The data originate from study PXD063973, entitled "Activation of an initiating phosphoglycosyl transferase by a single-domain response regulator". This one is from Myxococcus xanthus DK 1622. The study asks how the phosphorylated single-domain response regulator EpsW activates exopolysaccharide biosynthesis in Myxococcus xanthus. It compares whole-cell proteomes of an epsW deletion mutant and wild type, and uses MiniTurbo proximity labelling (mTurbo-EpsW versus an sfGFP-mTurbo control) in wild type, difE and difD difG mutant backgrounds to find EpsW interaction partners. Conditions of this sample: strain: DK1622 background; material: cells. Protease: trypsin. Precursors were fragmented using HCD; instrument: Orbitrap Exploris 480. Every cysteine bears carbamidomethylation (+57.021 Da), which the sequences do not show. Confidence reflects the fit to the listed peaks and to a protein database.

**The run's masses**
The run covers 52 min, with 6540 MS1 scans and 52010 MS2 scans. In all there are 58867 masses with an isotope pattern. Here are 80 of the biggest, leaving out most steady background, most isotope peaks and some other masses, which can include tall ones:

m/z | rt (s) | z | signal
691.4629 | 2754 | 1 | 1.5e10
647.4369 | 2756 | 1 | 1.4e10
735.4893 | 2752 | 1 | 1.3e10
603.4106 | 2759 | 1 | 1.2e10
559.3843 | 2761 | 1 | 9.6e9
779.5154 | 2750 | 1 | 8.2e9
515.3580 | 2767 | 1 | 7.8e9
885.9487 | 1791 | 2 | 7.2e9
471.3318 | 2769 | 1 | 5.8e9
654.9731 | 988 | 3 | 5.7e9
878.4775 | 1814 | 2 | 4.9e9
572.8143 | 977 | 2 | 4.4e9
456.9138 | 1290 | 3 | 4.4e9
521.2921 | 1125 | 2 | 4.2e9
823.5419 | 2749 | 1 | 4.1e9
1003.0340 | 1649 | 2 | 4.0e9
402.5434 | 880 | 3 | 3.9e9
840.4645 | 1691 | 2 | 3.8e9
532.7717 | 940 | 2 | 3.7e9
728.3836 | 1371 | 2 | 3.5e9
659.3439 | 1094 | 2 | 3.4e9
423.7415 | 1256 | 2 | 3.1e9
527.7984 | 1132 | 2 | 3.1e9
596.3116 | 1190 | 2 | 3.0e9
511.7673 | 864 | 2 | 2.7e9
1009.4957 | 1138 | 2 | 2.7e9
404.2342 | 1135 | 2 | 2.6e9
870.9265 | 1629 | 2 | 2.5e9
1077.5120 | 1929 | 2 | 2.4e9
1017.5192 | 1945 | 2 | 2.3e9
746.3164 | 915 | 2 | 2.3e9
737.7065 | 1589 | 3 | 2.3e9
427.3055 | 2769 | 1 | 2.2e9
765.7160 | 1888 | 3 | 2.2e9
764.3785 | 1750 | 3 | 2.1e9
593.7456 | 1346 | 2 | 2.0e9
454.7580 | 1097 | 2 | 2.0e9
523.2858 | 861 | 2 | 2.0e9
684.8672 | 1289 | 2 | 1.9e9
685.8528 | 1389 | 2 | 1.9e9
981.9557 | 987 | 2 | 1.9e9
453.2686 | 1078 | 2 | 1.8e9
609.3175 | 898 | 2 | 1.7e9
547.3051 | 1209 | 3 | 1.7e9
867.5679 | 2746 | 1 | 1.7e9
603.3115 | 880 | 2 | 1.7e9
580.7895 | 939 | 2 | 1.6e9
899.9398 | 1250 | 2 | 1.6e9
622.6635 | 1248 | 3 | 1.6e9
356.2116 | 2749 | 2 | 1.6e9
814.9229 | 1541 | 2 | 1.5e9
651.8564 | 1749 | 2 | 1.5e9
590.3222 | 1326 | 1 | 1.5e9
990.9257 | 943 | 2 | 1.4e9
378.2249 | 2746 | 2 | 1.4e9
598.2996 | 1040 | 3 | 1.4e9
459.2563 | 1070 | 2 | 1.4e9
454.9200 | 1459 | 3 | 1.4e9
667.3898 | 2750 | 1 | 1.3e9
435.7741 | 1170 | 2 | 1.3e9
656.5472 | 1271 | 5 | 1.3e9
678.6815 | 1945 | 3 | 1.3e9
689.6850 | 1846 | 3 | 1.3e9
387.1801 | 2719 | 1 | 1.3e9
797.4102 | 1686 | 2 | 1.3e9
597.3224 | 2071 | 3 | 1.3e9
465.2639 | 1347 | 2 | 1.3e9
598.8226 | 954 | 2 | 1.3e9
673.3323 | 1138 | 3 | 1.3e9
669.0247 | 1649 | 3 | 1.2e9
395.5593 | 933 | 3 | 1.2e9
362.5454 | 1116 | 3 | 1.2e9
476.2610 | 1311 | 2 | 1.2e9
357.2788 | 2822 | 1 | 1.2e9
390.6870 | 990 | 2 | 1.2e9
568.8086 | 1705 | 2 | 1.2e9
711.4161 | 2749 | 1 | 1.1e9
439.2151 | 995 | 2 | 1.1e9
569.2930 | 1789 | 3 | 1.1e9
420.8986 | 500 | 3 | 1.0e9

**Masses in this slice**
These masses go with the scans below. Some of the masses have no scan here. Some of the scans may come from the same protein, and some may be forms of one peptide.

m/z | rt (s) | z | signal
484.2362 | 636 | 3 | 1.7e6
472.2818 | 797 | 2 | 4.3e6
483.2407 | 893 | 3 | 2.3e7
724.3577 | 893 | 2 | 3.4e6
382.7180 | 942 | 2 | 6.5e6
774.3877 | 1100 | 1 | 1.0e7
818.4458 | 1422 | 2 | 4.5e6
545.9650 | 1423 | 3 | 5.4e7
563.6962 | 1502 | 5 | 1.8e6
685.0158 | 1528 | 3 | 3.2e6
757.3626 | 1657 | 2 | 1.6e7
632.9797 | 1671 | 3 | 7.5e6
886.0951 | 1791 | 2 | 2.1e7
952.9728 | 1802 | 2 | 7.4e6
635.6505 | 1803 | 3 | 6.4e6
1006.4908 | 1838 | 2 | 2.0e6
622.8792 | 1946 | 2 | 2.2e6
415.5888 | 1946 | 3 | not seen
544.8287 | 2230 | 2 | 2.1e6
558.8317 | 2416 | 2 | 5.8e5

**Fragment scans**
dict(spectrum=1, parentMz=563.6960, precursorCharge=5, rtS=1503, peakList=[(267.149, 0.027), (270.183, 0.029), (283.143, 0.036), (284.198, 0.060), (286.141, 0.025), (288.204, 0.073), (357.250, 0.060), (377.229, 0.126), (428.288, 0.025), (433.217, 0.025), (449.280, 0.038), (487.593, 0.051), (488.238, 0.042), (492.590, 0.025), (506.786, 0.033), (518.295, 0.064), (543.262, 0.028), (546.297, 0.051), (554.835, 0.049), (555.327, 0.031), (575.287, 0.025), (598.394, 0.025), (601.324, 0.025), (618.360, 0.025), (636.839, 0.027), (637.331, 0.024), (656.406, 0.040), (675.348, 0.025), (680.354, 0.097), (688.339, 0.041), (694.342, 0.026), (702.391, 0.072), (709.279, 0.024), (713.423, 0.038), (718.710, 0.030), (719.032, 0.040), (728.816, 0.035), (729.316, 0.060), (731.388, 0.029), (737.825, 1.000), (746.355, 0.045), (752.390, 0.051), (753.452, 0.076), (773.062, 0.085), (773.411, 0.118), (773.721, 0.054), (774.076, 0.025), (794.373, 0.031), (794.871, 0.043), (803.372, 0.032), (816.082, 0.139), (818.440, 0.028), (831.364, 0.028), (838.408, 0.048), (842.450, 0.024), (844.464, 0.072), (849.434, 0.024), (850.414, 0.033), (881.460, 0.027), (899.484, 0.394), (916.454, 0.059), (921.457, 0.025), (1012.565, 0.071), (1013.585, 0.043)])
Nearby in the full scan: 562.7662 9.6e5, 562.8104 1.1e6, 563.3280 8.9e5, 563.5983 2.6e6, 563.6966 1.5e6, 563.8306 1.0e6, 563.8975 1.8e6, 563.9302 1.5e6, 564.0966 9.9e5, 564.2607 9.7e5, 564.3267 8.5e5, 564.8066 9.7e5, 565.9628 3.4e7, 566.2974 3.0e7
Annotated peaks: 675.348 is y6; 838.408 is y7 +Y; 488.238 is y8++ +H; 601.324 is y10++ +LL; 636.839 is y11++ +A; 680.354 is y18+++; 718.710 is y19+++ +D; 773.062 is y20+++ +Y; 816.082 is y21+++ +E; 270.183 is b3 +VVA
Possible sequences:
1) VVAVEYDPNRTANIALLHYADGEKR: 0.90
From: Large ribosomal subunit protein uL2 (rplB, Q1D772)

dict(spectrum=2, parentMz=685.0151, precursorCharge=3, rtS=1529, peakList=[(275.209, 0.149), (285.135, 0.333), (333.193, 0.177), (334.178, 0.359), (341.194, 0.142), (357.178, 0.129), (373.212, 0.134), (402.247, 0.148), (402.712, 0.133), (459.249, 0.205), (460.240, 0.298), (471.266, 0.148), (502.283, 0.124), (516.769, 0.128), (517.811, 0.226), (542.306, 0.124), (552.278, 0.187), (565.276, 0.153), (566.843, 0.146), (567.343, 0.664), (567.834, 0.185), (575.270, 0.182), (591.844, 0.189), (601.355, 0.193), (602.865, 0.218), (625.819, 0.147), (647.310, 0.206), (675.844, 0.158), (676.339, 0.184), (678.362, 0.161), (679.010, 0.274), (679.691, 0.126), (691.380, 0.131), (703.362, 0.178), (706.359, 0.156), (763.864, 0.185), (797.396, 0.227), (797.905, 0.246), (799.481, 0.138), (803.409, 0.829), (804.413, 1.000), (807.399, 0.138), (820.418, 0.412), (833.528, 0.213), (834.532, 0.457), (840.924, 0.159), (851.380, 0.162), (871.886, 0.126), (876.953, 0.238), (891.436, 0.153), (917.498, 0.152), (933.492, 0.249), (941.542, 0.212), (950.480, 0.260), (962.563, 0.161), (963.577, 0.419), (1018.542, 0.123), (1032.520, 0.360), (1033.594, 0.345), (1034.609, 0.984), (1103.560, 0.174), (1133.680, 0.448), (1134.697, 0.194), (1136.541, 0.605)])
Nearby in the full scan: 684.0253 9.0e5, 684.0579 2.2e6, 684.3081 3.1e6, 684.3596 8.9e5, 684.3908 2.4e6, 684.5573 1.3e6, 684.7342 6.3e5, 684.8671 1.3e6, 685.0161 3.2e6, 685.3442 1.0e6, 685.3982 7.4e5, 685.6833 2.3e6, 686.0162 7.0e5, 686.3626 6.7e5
Annotated peaks: 373.212 is y3 +PEK; 460.240 is y4 +S; 575.270 is y5 +D; 703.362 is y6 +K; 804.413 is y7 +T; 402.712 is y7++; 917.498 is y8 +I; 459.249 is y8++; 1032.520 is y9 +D; 516.769 is y9++; 1103.560 is y10 +A; 552.278 is y10++; 625.819 is y11++ +F; 502.283 is b4; 601.355 is b5 +V; 803.409 is b7 +SD; 950.480 is b8 +F; 1136.541 is b10 +AD; 675.844 is b12++ +IT; 797.396 is b14++ +KD; 840.924 is b15++ +S; 679.010 is parent-H2O+++; 676.339 is b12++ 13C; 797.905 is b14++ 13C
Possible sequences:
1) RLMTVSDFADITKDSPEK: 0.99
From: Large ribosomal subunit protein uL2 (rplB, Q1D772)

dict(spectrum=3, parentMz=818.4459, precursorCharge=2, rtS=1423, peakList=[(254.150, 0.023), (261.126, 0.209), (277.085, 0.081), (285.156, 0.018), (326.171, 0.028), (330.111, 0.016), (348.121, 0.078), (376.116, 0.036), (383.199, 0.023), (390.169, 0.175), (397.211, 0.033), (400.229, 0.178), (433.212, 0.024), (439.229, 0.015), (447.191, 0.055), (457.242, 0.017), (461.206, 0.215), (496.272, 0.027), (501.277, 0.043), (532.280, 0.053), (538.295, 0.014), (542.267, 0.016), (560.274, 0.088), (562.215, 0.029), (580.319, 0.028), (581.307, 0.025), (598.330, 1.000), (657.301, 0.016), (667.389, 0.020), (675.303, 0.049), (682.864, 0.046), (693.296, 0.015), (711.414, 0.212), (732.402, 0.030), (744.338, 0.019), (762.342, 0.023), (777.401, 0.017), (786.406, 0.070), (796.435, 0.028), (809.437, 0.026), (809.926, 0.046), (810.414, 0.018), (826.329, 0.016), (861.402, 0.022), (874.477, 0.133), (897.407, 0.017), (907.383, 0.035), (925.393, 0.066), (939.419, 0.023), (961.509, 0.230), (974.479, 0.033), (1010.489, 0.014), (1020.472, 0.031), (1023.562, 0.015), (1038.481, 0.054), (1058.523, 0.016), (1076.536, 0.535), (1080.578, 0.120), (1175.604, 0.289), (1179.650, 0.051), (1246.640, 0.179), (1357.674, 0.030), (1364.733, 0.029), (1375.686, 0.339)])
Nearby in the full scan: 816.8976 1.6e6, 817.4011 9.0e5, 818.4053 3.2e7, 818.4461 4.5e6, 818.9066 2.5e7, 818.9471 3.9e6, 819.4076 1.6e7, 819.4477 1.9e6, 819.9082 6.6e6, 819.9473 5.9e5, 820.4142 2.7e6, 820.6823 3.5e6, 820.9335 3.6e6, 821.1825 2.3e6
Annotated peaks: 667.389 is y5; 796.435 is y6 +E; 1023.562 is y8 +NI; 1080.578 is y9 +G; 1179.650 is y10 +V; 1364.733 is y12 +GQ; 682.864 is y12++; 732.402 is y13++ +V; 457.242 is b5; 532.280 is y9-NH3++; 254.150 is b3-H2O; 439.229 is b5-H2O; 538.295 is b6-H2O; 809.437 is parent-H2O++; 809.926 is parent-NH3++
Possible sequences:
1) ATVGQVGNIEHEIIR: 0.90
From: Large ribosomal subunit protein uL2 (rplB, Q1D772)
Probable co-eluting peptide: LM(+15.99)EAVDSYIPTPQR, 2+, precursor 818.41. Ions: 261.126 is b2; 390.169 is b3; 400.229 is y3; 461.206 is b4; 501.277 is y4; 560.274 is b5; 598.330 is y5; 675.303 is b6; 711.414 is y6; 874.477 is y7; 925.393 is b8; 961.509 is y8; 1038.481 is b9; 1076.536 is y9; 1175.604 is y10; 1246.640 is y11; 1375.686 is y12

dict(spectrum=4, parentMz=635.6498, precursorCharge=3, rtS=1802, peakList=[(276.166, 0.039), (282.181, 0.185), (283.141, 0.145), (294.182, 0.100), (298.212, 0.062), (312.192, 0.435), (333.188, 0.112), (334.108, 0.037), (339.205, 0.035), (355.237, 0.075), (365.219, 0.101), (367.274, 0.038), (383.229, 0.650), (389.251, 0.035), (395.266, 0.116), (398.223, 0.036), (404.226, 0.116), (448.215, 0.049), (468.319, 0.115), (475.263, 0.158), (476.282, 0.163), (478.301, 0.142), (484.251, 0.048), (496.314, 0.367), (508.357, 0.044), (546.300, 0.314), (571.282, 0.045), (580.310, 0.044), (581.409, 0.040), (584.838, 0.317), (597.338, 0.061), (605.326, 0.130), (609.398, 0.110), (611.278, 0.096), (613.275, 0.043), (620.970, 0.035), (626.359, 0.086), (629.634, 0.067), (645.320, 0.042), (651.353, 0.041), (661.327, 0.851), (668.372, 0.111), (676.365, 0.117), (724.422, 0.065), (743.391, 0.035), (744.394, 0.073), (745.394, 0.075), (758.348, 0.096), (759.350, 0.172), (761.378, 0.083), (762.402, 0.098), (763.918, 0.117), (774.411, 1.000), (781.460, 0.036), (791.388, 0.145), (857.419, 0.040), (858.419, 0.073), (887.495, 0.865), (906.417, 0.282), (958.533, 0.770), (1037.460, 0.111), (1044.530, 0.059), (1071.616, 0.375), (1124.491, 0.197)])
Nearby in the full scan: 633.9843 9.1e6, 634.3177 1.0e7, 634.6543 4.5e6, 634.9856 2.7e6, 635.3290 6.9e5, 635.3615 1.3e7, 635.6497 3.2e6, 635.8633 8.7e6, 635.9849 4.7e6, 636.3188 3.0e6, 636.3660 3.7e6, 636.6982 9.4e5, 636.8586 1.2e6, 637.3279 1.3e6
Annotated peaks: 276.166 is y2 +TR; 389.251 is y3 +L; 476.282 is y4 +S; 605.326 is y5 +E; 676.365 is y6 +A; 791.388 is y7 +D; 906.417 is y8 +D; 1037.460 is y9 +M; 1124.491 is y10 +S; 484.251 is b5; 597.338 is b6 +L; 668.372 is b7 +A; 781.460 is b8 +I; 580.310 is b6-NH3; 651.353 is b7-NH3
Possible sequences:
1) AQGQVLAISMDDAESLTR: 0.90
From: thioredoxin-dependent peroxiredoxin (MXAN_6310, Q1CYT8)

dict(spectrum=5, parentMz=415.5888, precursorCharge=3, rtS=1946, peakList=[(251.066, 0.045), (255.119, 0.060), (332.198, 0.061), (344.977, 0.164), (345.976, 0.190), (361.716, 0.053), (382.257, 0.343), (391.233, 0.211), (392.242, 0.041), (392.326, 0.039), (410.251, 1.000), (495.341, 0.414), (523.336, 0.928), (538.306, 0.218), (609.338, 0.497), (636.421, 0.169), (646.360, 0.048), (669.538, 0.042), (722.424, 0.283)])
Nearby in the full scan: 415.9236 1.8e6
Annotated peaks: 391.233 is y3 +FPK; 538.306 is y4 +F; 609.338 is y5 +A; 722.424 is y6 +L; 361.716 is y6++; 410.251 is b4; 523.336 is b5 +I; 636.421 is b6 +L; 392.242 is b4-H2O; 382.257 is a4; 495.341 is a5; 332.198 is int. LAF
Possible sequences:
1) RGPVILAFFPK: 0.99
From: thioredoxin-dependent peroxiredoxin (MXAN_6310, Q1CYT8)

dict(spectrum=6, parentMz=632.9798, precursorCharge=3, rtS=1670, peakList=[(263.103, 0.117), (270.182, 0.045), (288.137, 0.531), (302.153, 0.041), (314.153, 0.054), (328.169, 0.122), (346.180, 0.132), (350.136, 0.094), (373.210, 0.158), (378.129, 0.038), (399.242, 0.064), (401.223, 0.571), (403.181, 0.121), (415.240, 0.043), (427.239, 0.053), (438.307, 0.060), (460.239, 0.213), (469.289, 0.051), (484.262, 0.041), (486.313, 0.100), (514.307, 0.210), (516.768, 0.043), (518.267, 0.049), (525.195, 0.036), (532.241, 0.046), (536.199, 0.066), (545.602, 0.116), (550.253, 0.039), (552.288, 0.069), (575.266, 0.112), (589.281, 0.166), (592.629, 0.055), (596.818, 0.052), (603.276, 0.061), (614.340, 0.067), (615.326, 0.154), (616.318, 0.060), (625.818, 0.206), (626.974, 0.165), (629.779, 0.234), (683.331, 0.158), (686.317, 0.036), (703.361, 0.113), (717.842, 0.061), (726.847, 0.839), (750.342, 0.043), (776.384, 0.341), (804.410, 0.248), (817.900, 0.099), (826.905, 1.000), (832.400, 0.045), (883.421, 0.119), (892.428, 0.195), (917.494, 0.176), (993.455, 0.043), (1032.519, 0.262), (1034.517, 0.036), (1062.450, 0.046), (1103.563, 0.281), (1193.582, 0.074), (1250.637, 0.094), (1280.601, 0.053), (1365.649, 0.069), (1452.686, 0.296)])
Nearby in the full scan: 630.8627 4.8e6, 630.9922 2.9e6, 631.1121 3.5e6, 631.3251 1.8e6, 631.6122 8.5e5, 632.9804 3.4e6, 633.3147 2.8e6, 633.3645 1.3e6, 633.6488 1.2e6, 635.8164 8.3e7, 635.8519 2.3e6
Relative to scan 2, this peptide measures about 156.11 Da lighter. Recurring here: that scan's y6, y7, y8, y9, y9++, y10, y10++ and y11++. Shifted by that mass: scan 2's b4 to 346.180 (b3 here).
Annotated peaks: 373.210 is y3 +PEK; 460.239 is y4 +S; 575.266 is y5 +D; 288.137 is y5++; 703.361 is y6 +K; 804.410 is y7 +T; 917.494 is y8 +I; 1032.519 is y9 +D; 516.768 is y9++; 1103.563 is y10 +A; 552.288 is y10++; 1250.637 is y11 +F; 625.818 is y11++; 1365.649 is y12 +D; 683.331 is y12++; 1452.686 is y13 +S; 726.847 is y13++; 776.384 is y14++ +V; 826.905 is y15++ +T; 892.428 is y16++ +M; 346.180 is b3 +LMT; 717.842 is y13-H2O++; 817.900 is y15-H2O++; 883.421 is y16-H2O++; 328.169 is b3-H2O; 427.239 is b4-H2O; 626.974 is parent-H2O+++; 263.103 is int. DF; 350.136 is int. SDF; 403.181 is int. TVSD
Possible sequences:
1) LMTVSDFADITKDSPEK: 0.99
From: Large ribosomal subunit protein uL2 (rplB, Q1D772)

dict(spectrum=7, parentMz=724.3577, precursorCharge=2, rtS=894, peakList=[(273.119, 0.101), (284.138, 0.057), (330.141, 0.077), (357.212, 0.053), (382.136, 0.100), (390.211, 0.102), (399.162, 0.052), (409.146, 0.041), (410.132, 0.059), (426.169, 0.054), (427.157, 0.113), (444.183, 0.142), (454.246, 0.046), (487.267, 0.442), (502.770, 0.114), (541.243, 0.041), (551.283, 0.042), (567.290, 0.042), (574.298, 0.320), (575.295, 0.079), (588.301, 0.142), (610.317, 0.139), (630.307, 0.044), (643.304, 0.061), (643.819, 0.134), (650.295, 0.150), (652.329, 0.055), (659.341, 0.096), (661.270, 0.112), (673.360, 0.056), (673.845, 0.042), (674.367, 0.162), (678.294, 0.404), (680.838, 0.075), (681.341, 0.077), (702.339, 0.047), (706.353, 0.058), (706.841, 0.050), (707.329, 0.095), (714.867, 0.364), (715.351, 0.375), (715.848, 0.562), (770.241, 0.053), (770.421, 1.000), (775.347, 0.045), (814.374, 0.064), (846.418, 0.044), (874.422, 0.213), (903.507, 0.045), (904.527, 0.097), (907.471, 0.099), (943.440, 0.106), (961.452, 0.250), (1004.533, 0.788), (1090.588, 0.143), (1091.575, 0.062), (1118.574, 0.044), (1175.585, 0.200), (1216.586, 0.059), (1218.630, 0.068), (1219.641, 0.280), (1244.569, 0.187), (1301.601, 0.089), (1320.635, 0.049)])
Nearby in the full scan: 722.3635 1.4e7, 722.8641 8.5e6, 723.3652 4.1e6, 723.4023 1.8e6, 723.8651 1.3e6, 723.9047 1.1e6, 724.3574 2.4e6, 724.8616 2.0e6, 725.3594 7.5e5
Annotated peaks: 390.211 is y3 +WGK; 487.267 is y4 +P; 574.298 is y5 +S; 673.360 is y6 +V; 770.421 is y7 +P; 907.471 is y8 +H; 454.246 is y8++; 1004.533 is y9 +P; 502.770 is y9++; 1118.574 is y10 +N; 1175.585 is y11 +G; 588.301 is y11++; 652.329 is y12++ +Q; 680.838 is y13++ +G; 273.119 is b3 +SGQ; 330.141 is b4 +G; 444.183 is b5 +N; 541.243 is b6 +P; 678.294 is b7 +H; 775.347 is b8 +P; 874.422 is b9 +V; 961.452 is b10 +S; 1244.569 is b12 +PW; 1301.601 is b13 +G; 551.283 is y10-NH3++; 643.819 is y12-NH3++; 426.169 is b5-H2O; 427.157 is b5-NH3; 661.270 is b7-NH3; 943.440 is b10-H2O; 846.418 is a9; 1216.586 is a12; 715.351 is parent-H2O++; 715.848 is parent-NH3++; 284.138 is int. PW; 567.290 is int. PVSPW; 681.341 is y13++ 13C
Possible sequences:
1) SGQGNPHPVSPWGK: 0.99
From: Large ribosomal subunit protein uL2 (rplB, Q1D772)

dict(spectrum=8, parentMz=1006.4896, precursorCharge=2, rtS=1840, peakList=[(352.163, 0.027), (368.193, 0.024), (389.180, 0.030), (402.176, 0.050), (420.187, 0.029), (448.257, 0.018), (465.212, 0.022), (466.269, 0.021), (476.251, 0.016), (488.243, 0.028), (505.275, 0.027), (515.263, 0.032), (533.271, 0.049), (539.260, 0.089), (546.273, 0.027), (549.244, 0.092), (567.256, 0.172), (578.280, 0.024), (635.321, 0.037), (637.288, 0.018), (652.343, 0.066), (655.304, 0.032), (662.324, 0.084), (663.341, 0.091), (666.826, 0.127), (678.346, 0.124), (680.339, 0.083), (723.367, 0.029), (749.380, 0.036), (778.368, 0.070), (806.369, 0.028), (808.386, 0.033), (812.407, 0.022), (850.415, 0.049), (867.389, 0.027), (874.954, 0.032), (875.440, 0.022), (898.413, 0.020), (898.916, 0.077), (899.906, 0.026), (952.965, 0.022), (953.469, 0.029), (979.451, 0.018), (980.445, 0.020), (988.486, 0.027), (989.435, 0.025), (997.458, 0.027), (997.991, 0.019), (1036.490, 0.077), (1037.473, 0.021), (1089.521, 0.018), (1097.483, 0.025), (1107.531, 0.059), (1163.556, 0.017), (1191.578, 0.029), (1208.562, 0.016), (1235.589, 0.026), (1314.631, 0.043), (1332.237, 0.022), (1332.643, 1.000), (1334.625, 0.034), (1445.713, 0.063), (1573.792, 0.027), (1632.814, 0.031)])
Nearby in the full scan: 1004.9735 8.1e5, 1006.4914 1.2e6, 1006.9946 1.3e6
Annotated peaks: 466.269 is y4; 678.346 is y6 +PD; 749.380 is y7 +A; 1036.490 is y10 +GET; 1107.531 is y11 +A; 1235.589 is y12 +Q; 1332.643 is y13 +P; 666.826 is y13++; 1445.713 is y14 +I; 723.367 is y14++; 1573.792 is y16 +GA; 352.163 is b3 +GFF; 567.256 is b6 +SGA; 680.339 is b7 +I; 1334.625 is b14; 448.257 is y4-H2O; 1089.521 is y11-H2O; 1314.631 is y13-H2O; 549.244 is b6-H2O; 662.324 is b7-H2O; 539.260 is a6; 652.343 is a7; 997.991 is parent-NH3++
Possible sequences:
1) GFFSGAIPQAGETAPDFTAK: 0.99
From: thioredoxin-dependent peroxiredoxin (MXAN_6310, Q1CYT8)

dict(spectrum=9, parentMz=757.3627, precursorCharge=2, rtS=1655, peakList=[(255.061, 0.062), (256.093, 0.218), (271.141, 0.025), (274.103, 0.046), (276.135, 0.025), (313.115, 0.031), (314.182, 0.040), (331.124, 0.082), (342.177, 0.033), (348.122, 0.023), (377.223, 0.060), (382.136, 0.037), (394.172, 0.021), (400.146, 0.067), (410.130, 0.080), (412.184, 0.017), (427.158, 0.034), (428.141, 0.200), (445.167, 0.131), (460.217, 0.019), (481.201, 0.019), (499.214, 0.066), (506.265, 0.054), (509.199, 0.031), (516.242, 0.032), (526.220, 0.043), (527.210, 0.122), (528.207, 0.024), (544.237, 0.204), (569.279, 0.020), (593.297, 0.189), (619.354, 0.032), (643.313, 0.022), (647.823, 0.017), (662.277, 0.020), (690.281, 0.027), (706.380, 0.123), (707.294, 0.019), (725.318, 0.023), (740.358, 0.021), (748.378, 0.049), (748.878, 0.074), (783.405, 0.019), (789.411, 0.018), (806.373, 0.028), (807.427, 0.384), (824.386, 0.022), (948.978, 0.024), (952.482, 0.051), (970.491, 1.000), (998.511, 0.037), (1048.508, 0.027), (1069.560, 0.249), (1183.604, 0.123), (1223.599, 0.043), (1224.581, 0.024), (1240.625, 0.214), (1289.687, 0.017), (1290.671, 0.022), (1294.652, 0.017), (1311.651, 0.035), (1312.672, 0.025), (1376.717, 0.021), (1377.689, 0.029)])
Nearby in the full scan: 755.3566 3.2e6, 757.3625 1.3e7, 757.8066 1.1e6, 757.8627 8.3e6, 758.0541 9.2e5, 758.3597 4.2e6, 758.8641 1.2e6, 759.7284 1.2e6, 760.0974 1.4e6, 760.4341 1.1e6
Annotated peaks: 377.223 is y3 +MVK; 506.265 is y4 +E; 593.297 is y5 +S; 706.380 is y6 +L; 807.427 is y7 +T; 970.491 is y8 +Y; 1069.560 is y9 +V; 1183.604 is y10 +N; 1240.625 is y11 +G; 1311.651 is y12 +A; 274.103 is b3 +DSA; 331.124 is b4 +G; 445.167 is b5 +N; 544.237 is b6 +V; 707.294 is b7 +Y; 789.411 is y7-H2O; 952.482 is y8-H2O; 1223.599 is y11-NH3; 647.823 is y12-NH3++; 256.093 is b3-H2O; 313.115 is b4-H2O; 427.158 is b5-H2O; 428.141 is b5-NH3; 526.220 is b6-H2O; 527.210 is b6-NH3; 516.242 is a6; 271.141 is int. GNV; 342.177 is int. AGNV; 348.122 is int. SEM
Possible sequences:
1) DSAGNVYTLSEMVK: 0.99
From: thioredoxin-dependent peroxiredoxin (MXAN_6310, Q1CYT8)

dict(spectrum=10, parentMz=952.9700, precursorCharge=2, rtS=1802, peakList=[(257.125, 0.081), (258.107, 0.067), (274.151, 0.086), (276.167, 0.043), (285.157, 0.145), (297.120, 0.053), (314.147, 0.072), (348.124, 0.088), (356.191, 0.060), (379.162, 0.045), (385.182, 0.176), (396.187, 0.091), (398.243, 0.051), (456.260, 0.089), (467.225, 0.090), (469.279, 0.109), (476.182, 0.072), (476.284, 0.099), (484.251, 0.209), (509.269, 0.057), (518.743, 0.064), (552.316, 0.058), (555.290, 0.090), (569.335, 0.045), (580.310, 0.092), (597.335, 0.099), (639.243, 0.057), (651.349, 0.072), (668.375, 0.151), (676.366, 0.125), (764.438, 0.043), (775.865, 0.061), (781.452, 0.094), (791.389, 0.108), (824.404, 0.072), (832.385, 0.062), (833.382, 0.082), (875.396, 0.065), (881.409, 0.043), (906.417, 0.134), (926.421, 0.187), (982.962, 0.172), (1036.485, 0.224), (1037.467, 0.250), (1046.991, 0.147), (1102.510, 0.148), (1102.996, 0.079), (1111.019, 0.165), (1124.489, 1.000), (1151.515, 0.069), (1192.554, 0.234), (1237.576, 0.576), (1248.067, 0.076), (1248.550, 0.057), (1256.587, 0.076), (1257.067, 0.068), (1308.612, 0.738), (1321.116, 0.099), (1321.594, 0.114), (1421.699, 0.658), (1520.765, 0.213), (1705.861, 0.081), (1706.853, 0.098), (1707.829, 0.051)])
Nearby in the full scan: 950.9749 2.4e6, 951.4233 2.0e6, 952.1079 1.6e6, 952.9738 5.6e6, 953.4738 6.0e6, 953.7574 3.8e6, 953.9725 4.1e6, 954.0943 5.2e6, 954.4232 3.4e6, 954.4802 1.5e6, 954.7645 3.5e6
The same neutral mass as scan 4, at another charge and at about the same time. Shared peaks include that scan's b8, y2, y4, y6, y7, y8, y9 and y10.
Annotated peaks: 276.167 is y2 +TR; 476.284 is y4 +SL; 676.366 is y6 +AE; 791.389 is y7 +D; 906.417 is y8 +D; 1037.467 is y9 +M; 1124.489 is y10 +S; 1237.576 is y11 +I; 1308.612 is y12 +A; 1421.699 is y13 +L; 1520.765 is y14 +V; 1705.861 is y16 +GQ; 257.125 is b3 +AQG; 385.182 is b4 +Q; 484.251 is b5 +V; 597.335 is b6 +L; 668.375 is b7 +A; 781.452 is b8 +I; 467.225 is b5-NH3; 580.310 is b6-NH3; 651.349 is b7-NH3; 764.438 is b8-NH3; 456.260 is a5; 285.157 is int. GQV; 314.147 is int. QGQ; 398.243 is int. GQVL; 1706.853 is y16 13C
Possible sequences:
1) AQGQVLAISMDDAESLTR: 0.99
From: thioredoxin-dependent peroxiredoxin (MXAN_6310, Q1CYT8)
Probable co-eluting peptide: SMEQYQQLWDEAAKDPDKYWGDR, 3+, precursor 953.76. Ions: 348.124 is b3; 476.182 is b4; 639.243 is b5; 824.404 is y6; 1036.485 is y8; 1151.515 is y9

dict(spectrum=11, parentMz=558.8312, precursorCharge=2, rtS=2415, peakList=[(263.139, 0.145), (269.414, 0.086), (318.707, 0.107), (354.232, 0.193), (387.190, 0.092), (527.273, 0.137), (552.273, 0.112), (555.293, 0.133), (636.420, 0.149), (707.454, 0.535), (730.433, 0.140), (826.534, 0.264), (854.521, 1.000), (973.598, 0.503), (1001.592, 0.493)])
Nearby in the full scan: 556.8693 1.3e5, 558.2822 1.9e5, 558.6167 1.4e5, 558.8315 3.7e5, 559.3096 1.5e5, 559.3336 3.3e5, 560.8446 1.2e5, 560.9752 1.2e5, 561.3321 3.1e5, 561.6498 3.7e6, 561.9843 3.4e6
Annotated peaks: 263.139 is y2 +FP; 636.420 is b6; 707.454 is b7 +A; 354.232 is b7++; 854.521 is b8 +F; 1001.592 is b9 +F; 826.534 is a8; 973.598 is a9
Possible sequences:
1) RGPVILAFFP: 0.85
2) other: 0.15
From: thioredoxin-dependent peroxiredoxin (MXAN_6310, Q1CYT8)

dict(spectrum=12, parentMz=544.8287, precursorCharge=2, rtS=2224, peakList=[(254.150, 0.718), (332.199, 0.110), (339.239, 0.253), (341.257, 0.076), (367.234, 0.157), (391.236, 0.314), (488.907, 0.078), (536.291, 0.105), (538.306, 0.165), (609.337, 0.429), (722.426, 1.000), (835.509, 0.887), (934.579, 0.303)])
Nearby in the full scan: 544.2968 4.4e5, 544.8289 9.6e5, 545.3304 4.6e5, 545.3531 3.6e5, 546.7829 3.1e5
Relative to scan 5, the neutral mass is about 156.10 Da lighter. Shared peaks include that scan's y3, y4, y5 and y6. Shifted by that mass: that scan's b4 to 254.150 (b3 here), b5 to 367.234 (b4 here).
Annotated peaks: 391.236 is y3 +FPK; 538.306 is y4 +F; 609.337 is y5 +A; 722.426 is y6 +L; 835.509 is y7 +I; 934.579 is y8 +V; 254.150 is b3 +GPV; 367.234 is b4 +I; 339.239 is a4; 332.199 is int. LAF
Possible sequences:
1) GPVILAFFPK: 0.99
From: thioredoxin-dependent peroxiredoxin (MXAN_6310, Q1CYT8)

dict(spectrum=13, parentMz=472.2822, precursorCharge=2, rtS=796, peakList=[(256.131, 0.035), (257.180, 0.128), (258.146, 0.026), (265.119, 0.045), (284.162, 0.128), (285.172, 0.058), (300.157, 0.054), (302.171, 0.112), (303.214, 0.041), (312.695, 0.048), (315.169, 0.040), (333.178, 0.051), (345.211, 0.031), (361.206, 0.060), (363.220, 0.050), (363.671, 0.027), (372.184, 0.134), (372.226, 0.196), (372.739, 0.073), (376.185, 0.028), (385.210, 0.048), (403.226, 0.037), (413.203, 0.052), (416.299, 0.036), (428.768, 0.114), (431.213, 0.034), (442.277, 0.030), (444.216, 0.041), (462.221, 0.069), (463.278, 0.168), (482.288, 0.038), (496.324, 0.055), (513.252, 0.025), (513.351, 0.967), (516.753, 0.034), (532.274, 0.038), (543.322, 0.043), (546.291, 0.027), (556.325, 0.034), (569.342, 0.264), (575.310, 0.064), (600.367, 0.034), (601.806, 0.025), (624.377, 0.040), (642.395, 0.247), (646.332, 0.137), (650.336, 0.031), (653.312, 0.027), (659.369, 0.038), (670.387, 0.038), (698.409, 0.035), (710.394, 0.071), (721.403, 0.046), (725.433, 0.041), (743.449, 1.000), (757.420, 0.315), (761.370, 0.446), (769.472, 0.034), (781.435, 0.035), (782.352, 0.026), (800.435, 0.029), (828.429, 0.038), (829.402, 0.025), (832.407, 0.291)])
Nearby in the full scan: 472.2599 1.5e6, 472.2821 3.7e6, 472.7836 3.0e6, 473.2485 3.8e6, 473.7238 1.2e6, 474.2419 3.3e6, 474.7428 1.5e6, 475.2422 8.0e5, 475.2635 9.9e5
Annotated peaks: 303.214 is y2 +KR; 416.299 is y3 +L; 513.351 is y4 +P; 257.180 is y4++; 642.395 is y5 +E; 743.449 is y6 +T; 372.226 is y6++; 428.768 is y7++ +L; 302.171 is b3 +SLT; 431.213 is b4 +E; 496.324 is y4-NH3; 624.377 is y5-H2O; 312.695 is y5-H2O++; 725.433 is y6-H2O; 363.220 is y6-H2O++; 284.162 is b3-H2O; 413.203 is b4-H2O; 463.278 is parent-H2O++
Possible sequences:
1) SLTEPLKR: 0.99
From: Large ribosomal subunit protein uL2 (rplB, Q1D772)

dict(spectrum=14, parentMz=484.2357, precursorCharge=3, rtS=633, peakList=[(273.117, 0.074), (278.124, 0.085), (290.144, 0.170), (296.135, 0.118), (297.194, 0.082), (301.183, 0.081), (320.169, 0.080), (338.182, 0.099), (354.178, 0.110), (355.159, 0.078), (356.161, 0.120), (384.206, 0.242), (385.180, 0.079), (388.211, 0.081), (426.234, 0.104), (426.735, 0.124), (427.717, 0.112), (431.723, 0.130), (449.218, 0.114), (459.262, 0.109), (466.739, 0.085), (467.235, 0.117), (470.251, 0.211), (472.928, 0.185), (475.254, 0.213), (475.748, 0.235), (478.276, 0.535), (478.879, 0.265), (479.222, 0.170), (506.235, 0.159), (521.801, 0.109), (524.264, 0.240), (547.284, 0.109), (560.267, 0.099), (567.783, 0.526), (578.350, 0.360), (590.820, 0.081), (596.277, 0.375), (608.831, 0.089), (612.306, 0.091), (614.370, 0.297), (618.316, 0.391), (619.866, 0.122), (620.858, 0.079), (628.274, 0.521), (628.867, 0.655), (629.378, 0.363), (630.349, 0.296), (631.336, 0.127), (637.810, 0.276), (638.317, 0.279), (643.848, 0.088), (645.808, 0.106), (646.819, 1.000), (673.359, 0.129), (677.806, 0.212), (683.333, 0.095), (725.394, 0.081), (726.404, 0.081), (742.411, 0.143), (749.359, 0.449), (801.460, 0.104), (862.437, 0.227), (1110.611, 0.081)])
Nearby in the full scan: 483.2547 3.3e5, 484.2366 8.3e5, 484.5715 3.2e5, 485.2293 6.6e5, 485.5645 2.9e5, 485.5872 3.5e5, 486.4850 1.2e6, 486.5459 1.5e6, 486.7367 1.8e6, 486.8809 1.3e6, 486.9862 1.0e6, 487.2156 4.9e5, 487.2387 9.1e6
Annotated peaks: 290.144 is y2 +DR; 547.284 is y4 +KE; 618.316 is y5 +A; 749.359 is y6 +M; 862.437 is y7 +L; 431.723 is y7++; 524.264 is y9++ +GQ; 567.783 is y10++ +S; 646.819 is y12++ +GT; 273.117 is y2-NH3; 637.810 is y12-H2O++; 638.317 is y12-H2O++ 13C
Possible sequences:
1) SAGTSGQLMAKEDR: 0.99
From: Large ribosomal subunit protein uL2 (rplB, Q1D772)

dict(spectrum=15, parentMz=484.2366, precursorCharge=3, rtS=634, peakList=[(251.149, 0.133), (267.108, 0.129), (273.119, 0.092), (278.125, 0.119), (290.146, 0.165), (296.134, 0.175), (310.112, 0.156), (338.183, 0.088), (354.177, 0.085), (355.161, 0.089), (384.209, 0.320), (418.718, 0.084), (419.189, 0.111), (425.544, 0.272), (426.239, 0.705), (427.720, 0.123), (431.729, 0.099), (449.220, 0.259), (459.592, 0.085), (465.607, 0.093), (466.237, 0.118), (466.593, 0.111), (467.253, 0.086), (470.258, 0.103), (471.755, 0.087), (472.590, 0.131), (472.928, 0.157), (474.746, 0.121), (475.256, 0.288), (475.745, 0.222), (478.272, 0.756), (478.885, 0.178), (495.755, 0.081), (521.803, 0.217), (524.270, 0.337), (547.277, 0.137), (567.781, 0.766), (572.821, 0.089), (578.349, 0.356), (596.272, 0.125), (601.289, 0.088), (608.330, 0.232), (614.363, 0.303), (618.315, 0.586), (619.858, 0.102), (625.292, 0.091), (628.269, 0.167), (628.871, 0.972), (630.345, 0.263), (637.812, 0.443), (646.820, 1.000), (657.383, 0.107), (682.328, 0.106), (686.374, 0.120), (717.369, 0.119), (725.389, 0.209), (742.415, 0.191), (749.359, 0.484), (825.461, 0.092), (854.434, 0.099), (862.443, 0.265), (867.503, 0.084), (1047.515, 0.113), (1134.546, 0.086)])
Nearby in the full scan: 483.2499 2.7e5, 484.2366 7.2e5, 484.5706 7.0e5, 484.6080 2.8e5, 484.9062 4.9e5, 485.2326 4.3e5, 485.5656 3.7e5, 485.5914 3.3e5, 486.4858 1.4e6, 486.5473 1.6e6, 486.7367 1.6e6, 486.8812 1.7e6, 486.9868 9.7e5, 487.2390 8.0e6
Same precursor as scan 14 and at about the same time. Recurring here: scan 14's y4, y5, y6, y7, y7++, y9++, y10++ and y12++.
Annotated peaks: 290.146 is y2 +DR; 419.189 is y3 +E; 547.277 is y4 +K; 618.315 is y5 +A; 749.359 is y6 +M; 862.443 is y7 +L; 431.729 is y7++; 495.755 is y8++ +Q; 1047.515 is y9 +G; 524.270 is y9++; 1134.546 is y10 +S; 567.781 is y10++; 646.820 is y12++ +GT; 682.328 is y13++ +A; 273.119 is y2-NH3; 601.289 is y5-NH3; 637.812 is y12-H2O++
Possible sequences:
1) SAGTSGQLMAKEDR: 0.99
From: Large ribosomal subunit protein uL2 (rplB, Q1D772)

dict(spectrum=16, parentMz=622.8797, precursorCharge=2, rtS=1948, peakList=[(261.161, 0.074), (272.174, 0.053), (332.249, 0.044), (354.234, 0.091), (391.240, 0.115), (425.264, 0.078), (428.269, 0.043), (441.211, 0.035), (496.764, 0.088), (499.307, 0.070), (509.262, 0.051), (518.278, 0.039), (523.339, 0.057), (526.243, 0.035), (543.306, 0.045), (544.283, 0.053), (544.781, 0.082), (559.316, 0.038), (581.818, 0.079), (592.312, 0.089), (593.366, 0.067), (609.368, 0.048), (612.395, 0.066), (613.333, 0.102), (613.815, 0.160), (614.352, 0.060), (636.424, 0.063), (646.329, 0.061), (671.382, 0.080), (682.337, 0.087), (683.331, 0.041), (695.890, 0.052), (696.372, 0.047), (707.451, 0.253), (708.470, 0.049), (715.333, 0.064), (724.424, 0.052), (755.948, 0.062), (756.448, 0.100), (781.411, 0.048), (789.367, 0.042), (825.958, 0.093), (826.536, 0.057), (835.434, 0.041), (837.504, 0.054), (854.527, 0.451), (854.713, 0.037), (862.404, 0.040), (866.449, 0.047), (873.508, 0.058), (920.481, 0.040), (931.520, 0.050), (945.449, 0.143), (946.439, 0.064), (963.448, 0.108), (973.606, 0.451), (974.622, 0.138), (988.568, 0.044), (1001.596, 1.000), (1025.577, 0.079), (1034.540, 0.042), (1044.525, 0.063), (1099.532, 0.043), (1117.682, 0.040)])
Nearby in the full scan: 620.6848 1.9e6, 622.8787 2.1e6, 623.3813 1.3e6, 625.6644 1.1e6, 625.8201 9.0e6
Same neutral mass as scan 5, at another charge and at about the same time. The peaks in common include scan 5's b5, b6 and y3.
Annotated peaks: 391.240 is y3 +FPK; 523.339 is b5; 636.424 is b6 +L; 707.451 is b7 +A; 354.234 is b7++; 854.527 is b8 +F; 1001.596 is b9 +F; 592.312 is y5-NH3; 837.504 is b8-NH3; 826.536 is a8; 973.606 is a9
Possible sequences:
1) RGPVILAFFPK: 0.98
From: thioredoxin-dependent peroxiredoxin (MXAN_6310, Q1CYT8)

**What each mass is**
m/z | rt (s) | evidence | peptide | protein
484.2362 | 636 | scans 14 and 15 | SAGTSGQLMAKEDR | rplB
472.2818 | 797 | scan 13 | SLTEPLKR | rplB
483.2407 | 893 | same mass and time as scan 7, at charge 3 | SGQGNPHPVSPWGK | rplB
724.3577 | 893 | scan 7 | SGQGNPHPVSPWGK | rplB
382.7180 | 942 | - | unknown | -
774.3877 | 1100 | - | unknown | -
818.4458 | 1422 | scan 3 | ATVGQVGNIEHEIIR | rplB
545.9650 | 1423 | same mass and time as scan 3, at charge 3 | ATVGQVGNIEHEIIR | rplB
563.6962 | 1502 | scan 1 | VVAVEYDPNRTANIALLHYADGEKR | rplB
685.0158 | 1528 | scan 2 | RLMTVSDFADITKDSPEK | rplB
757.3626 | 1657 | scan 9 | DSAGNVYTLSEMVK | thioredoxin-dependent peroxiredoxin (Q1CYT8)
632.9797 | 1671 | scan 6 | LMTVSDFADITKDSPEK | rplB
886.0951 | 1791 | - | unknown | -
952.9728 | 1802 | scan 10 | AQGQVLAISMDDAESLTR | thioredoxin-dependent peroxiredoxin (Q1CYT8)
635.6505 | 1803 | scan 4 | AQGQVLAISMDDAESLTR | thioredoxin-dependent peroxiredoxin (Q1CYT8)
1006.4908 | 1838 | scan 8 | GFFSGAIPQAGETAPDFTAK | thioredoxin-dependent peroxiredoxin (Q1CYT8)
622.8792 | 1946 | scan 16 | RGPVILAFFPK | thioredoxin-dependent peroxiredoxin (Q1CYT8)
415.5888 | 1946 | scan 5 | RGPVILAFFPK | thioredoxin-dependent peroxiredoxin (Q1CYT8)
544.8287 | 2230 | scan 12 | GPVILAFFPK | thioredoxin-dependent peroxiredoxin (Q1CYT8)
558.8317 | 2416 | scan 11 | RGPVILAFFP | thioredoxin-dependent peroxiredoxin (Q1CYT8)

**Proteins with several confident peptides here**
- Scans 1, 2, 3, 6, 7, 13, 14 and 15: 7 peptides of Large ribosomal subunit protein uL2 (rplB, Q1D772). These scans cover residues 14-39, 79-103, 158-171, 191-205 and 240-253 of its 281 residues.
- Scans 4, 5, 8, 9, 10, 11, 12 and 16: 6 peptides of thioredoxin-dependent peroxiredoxin (MXAN_6310, Q1CYT8). These scans cover residues 9-53 and 76-93 of its 176 residues.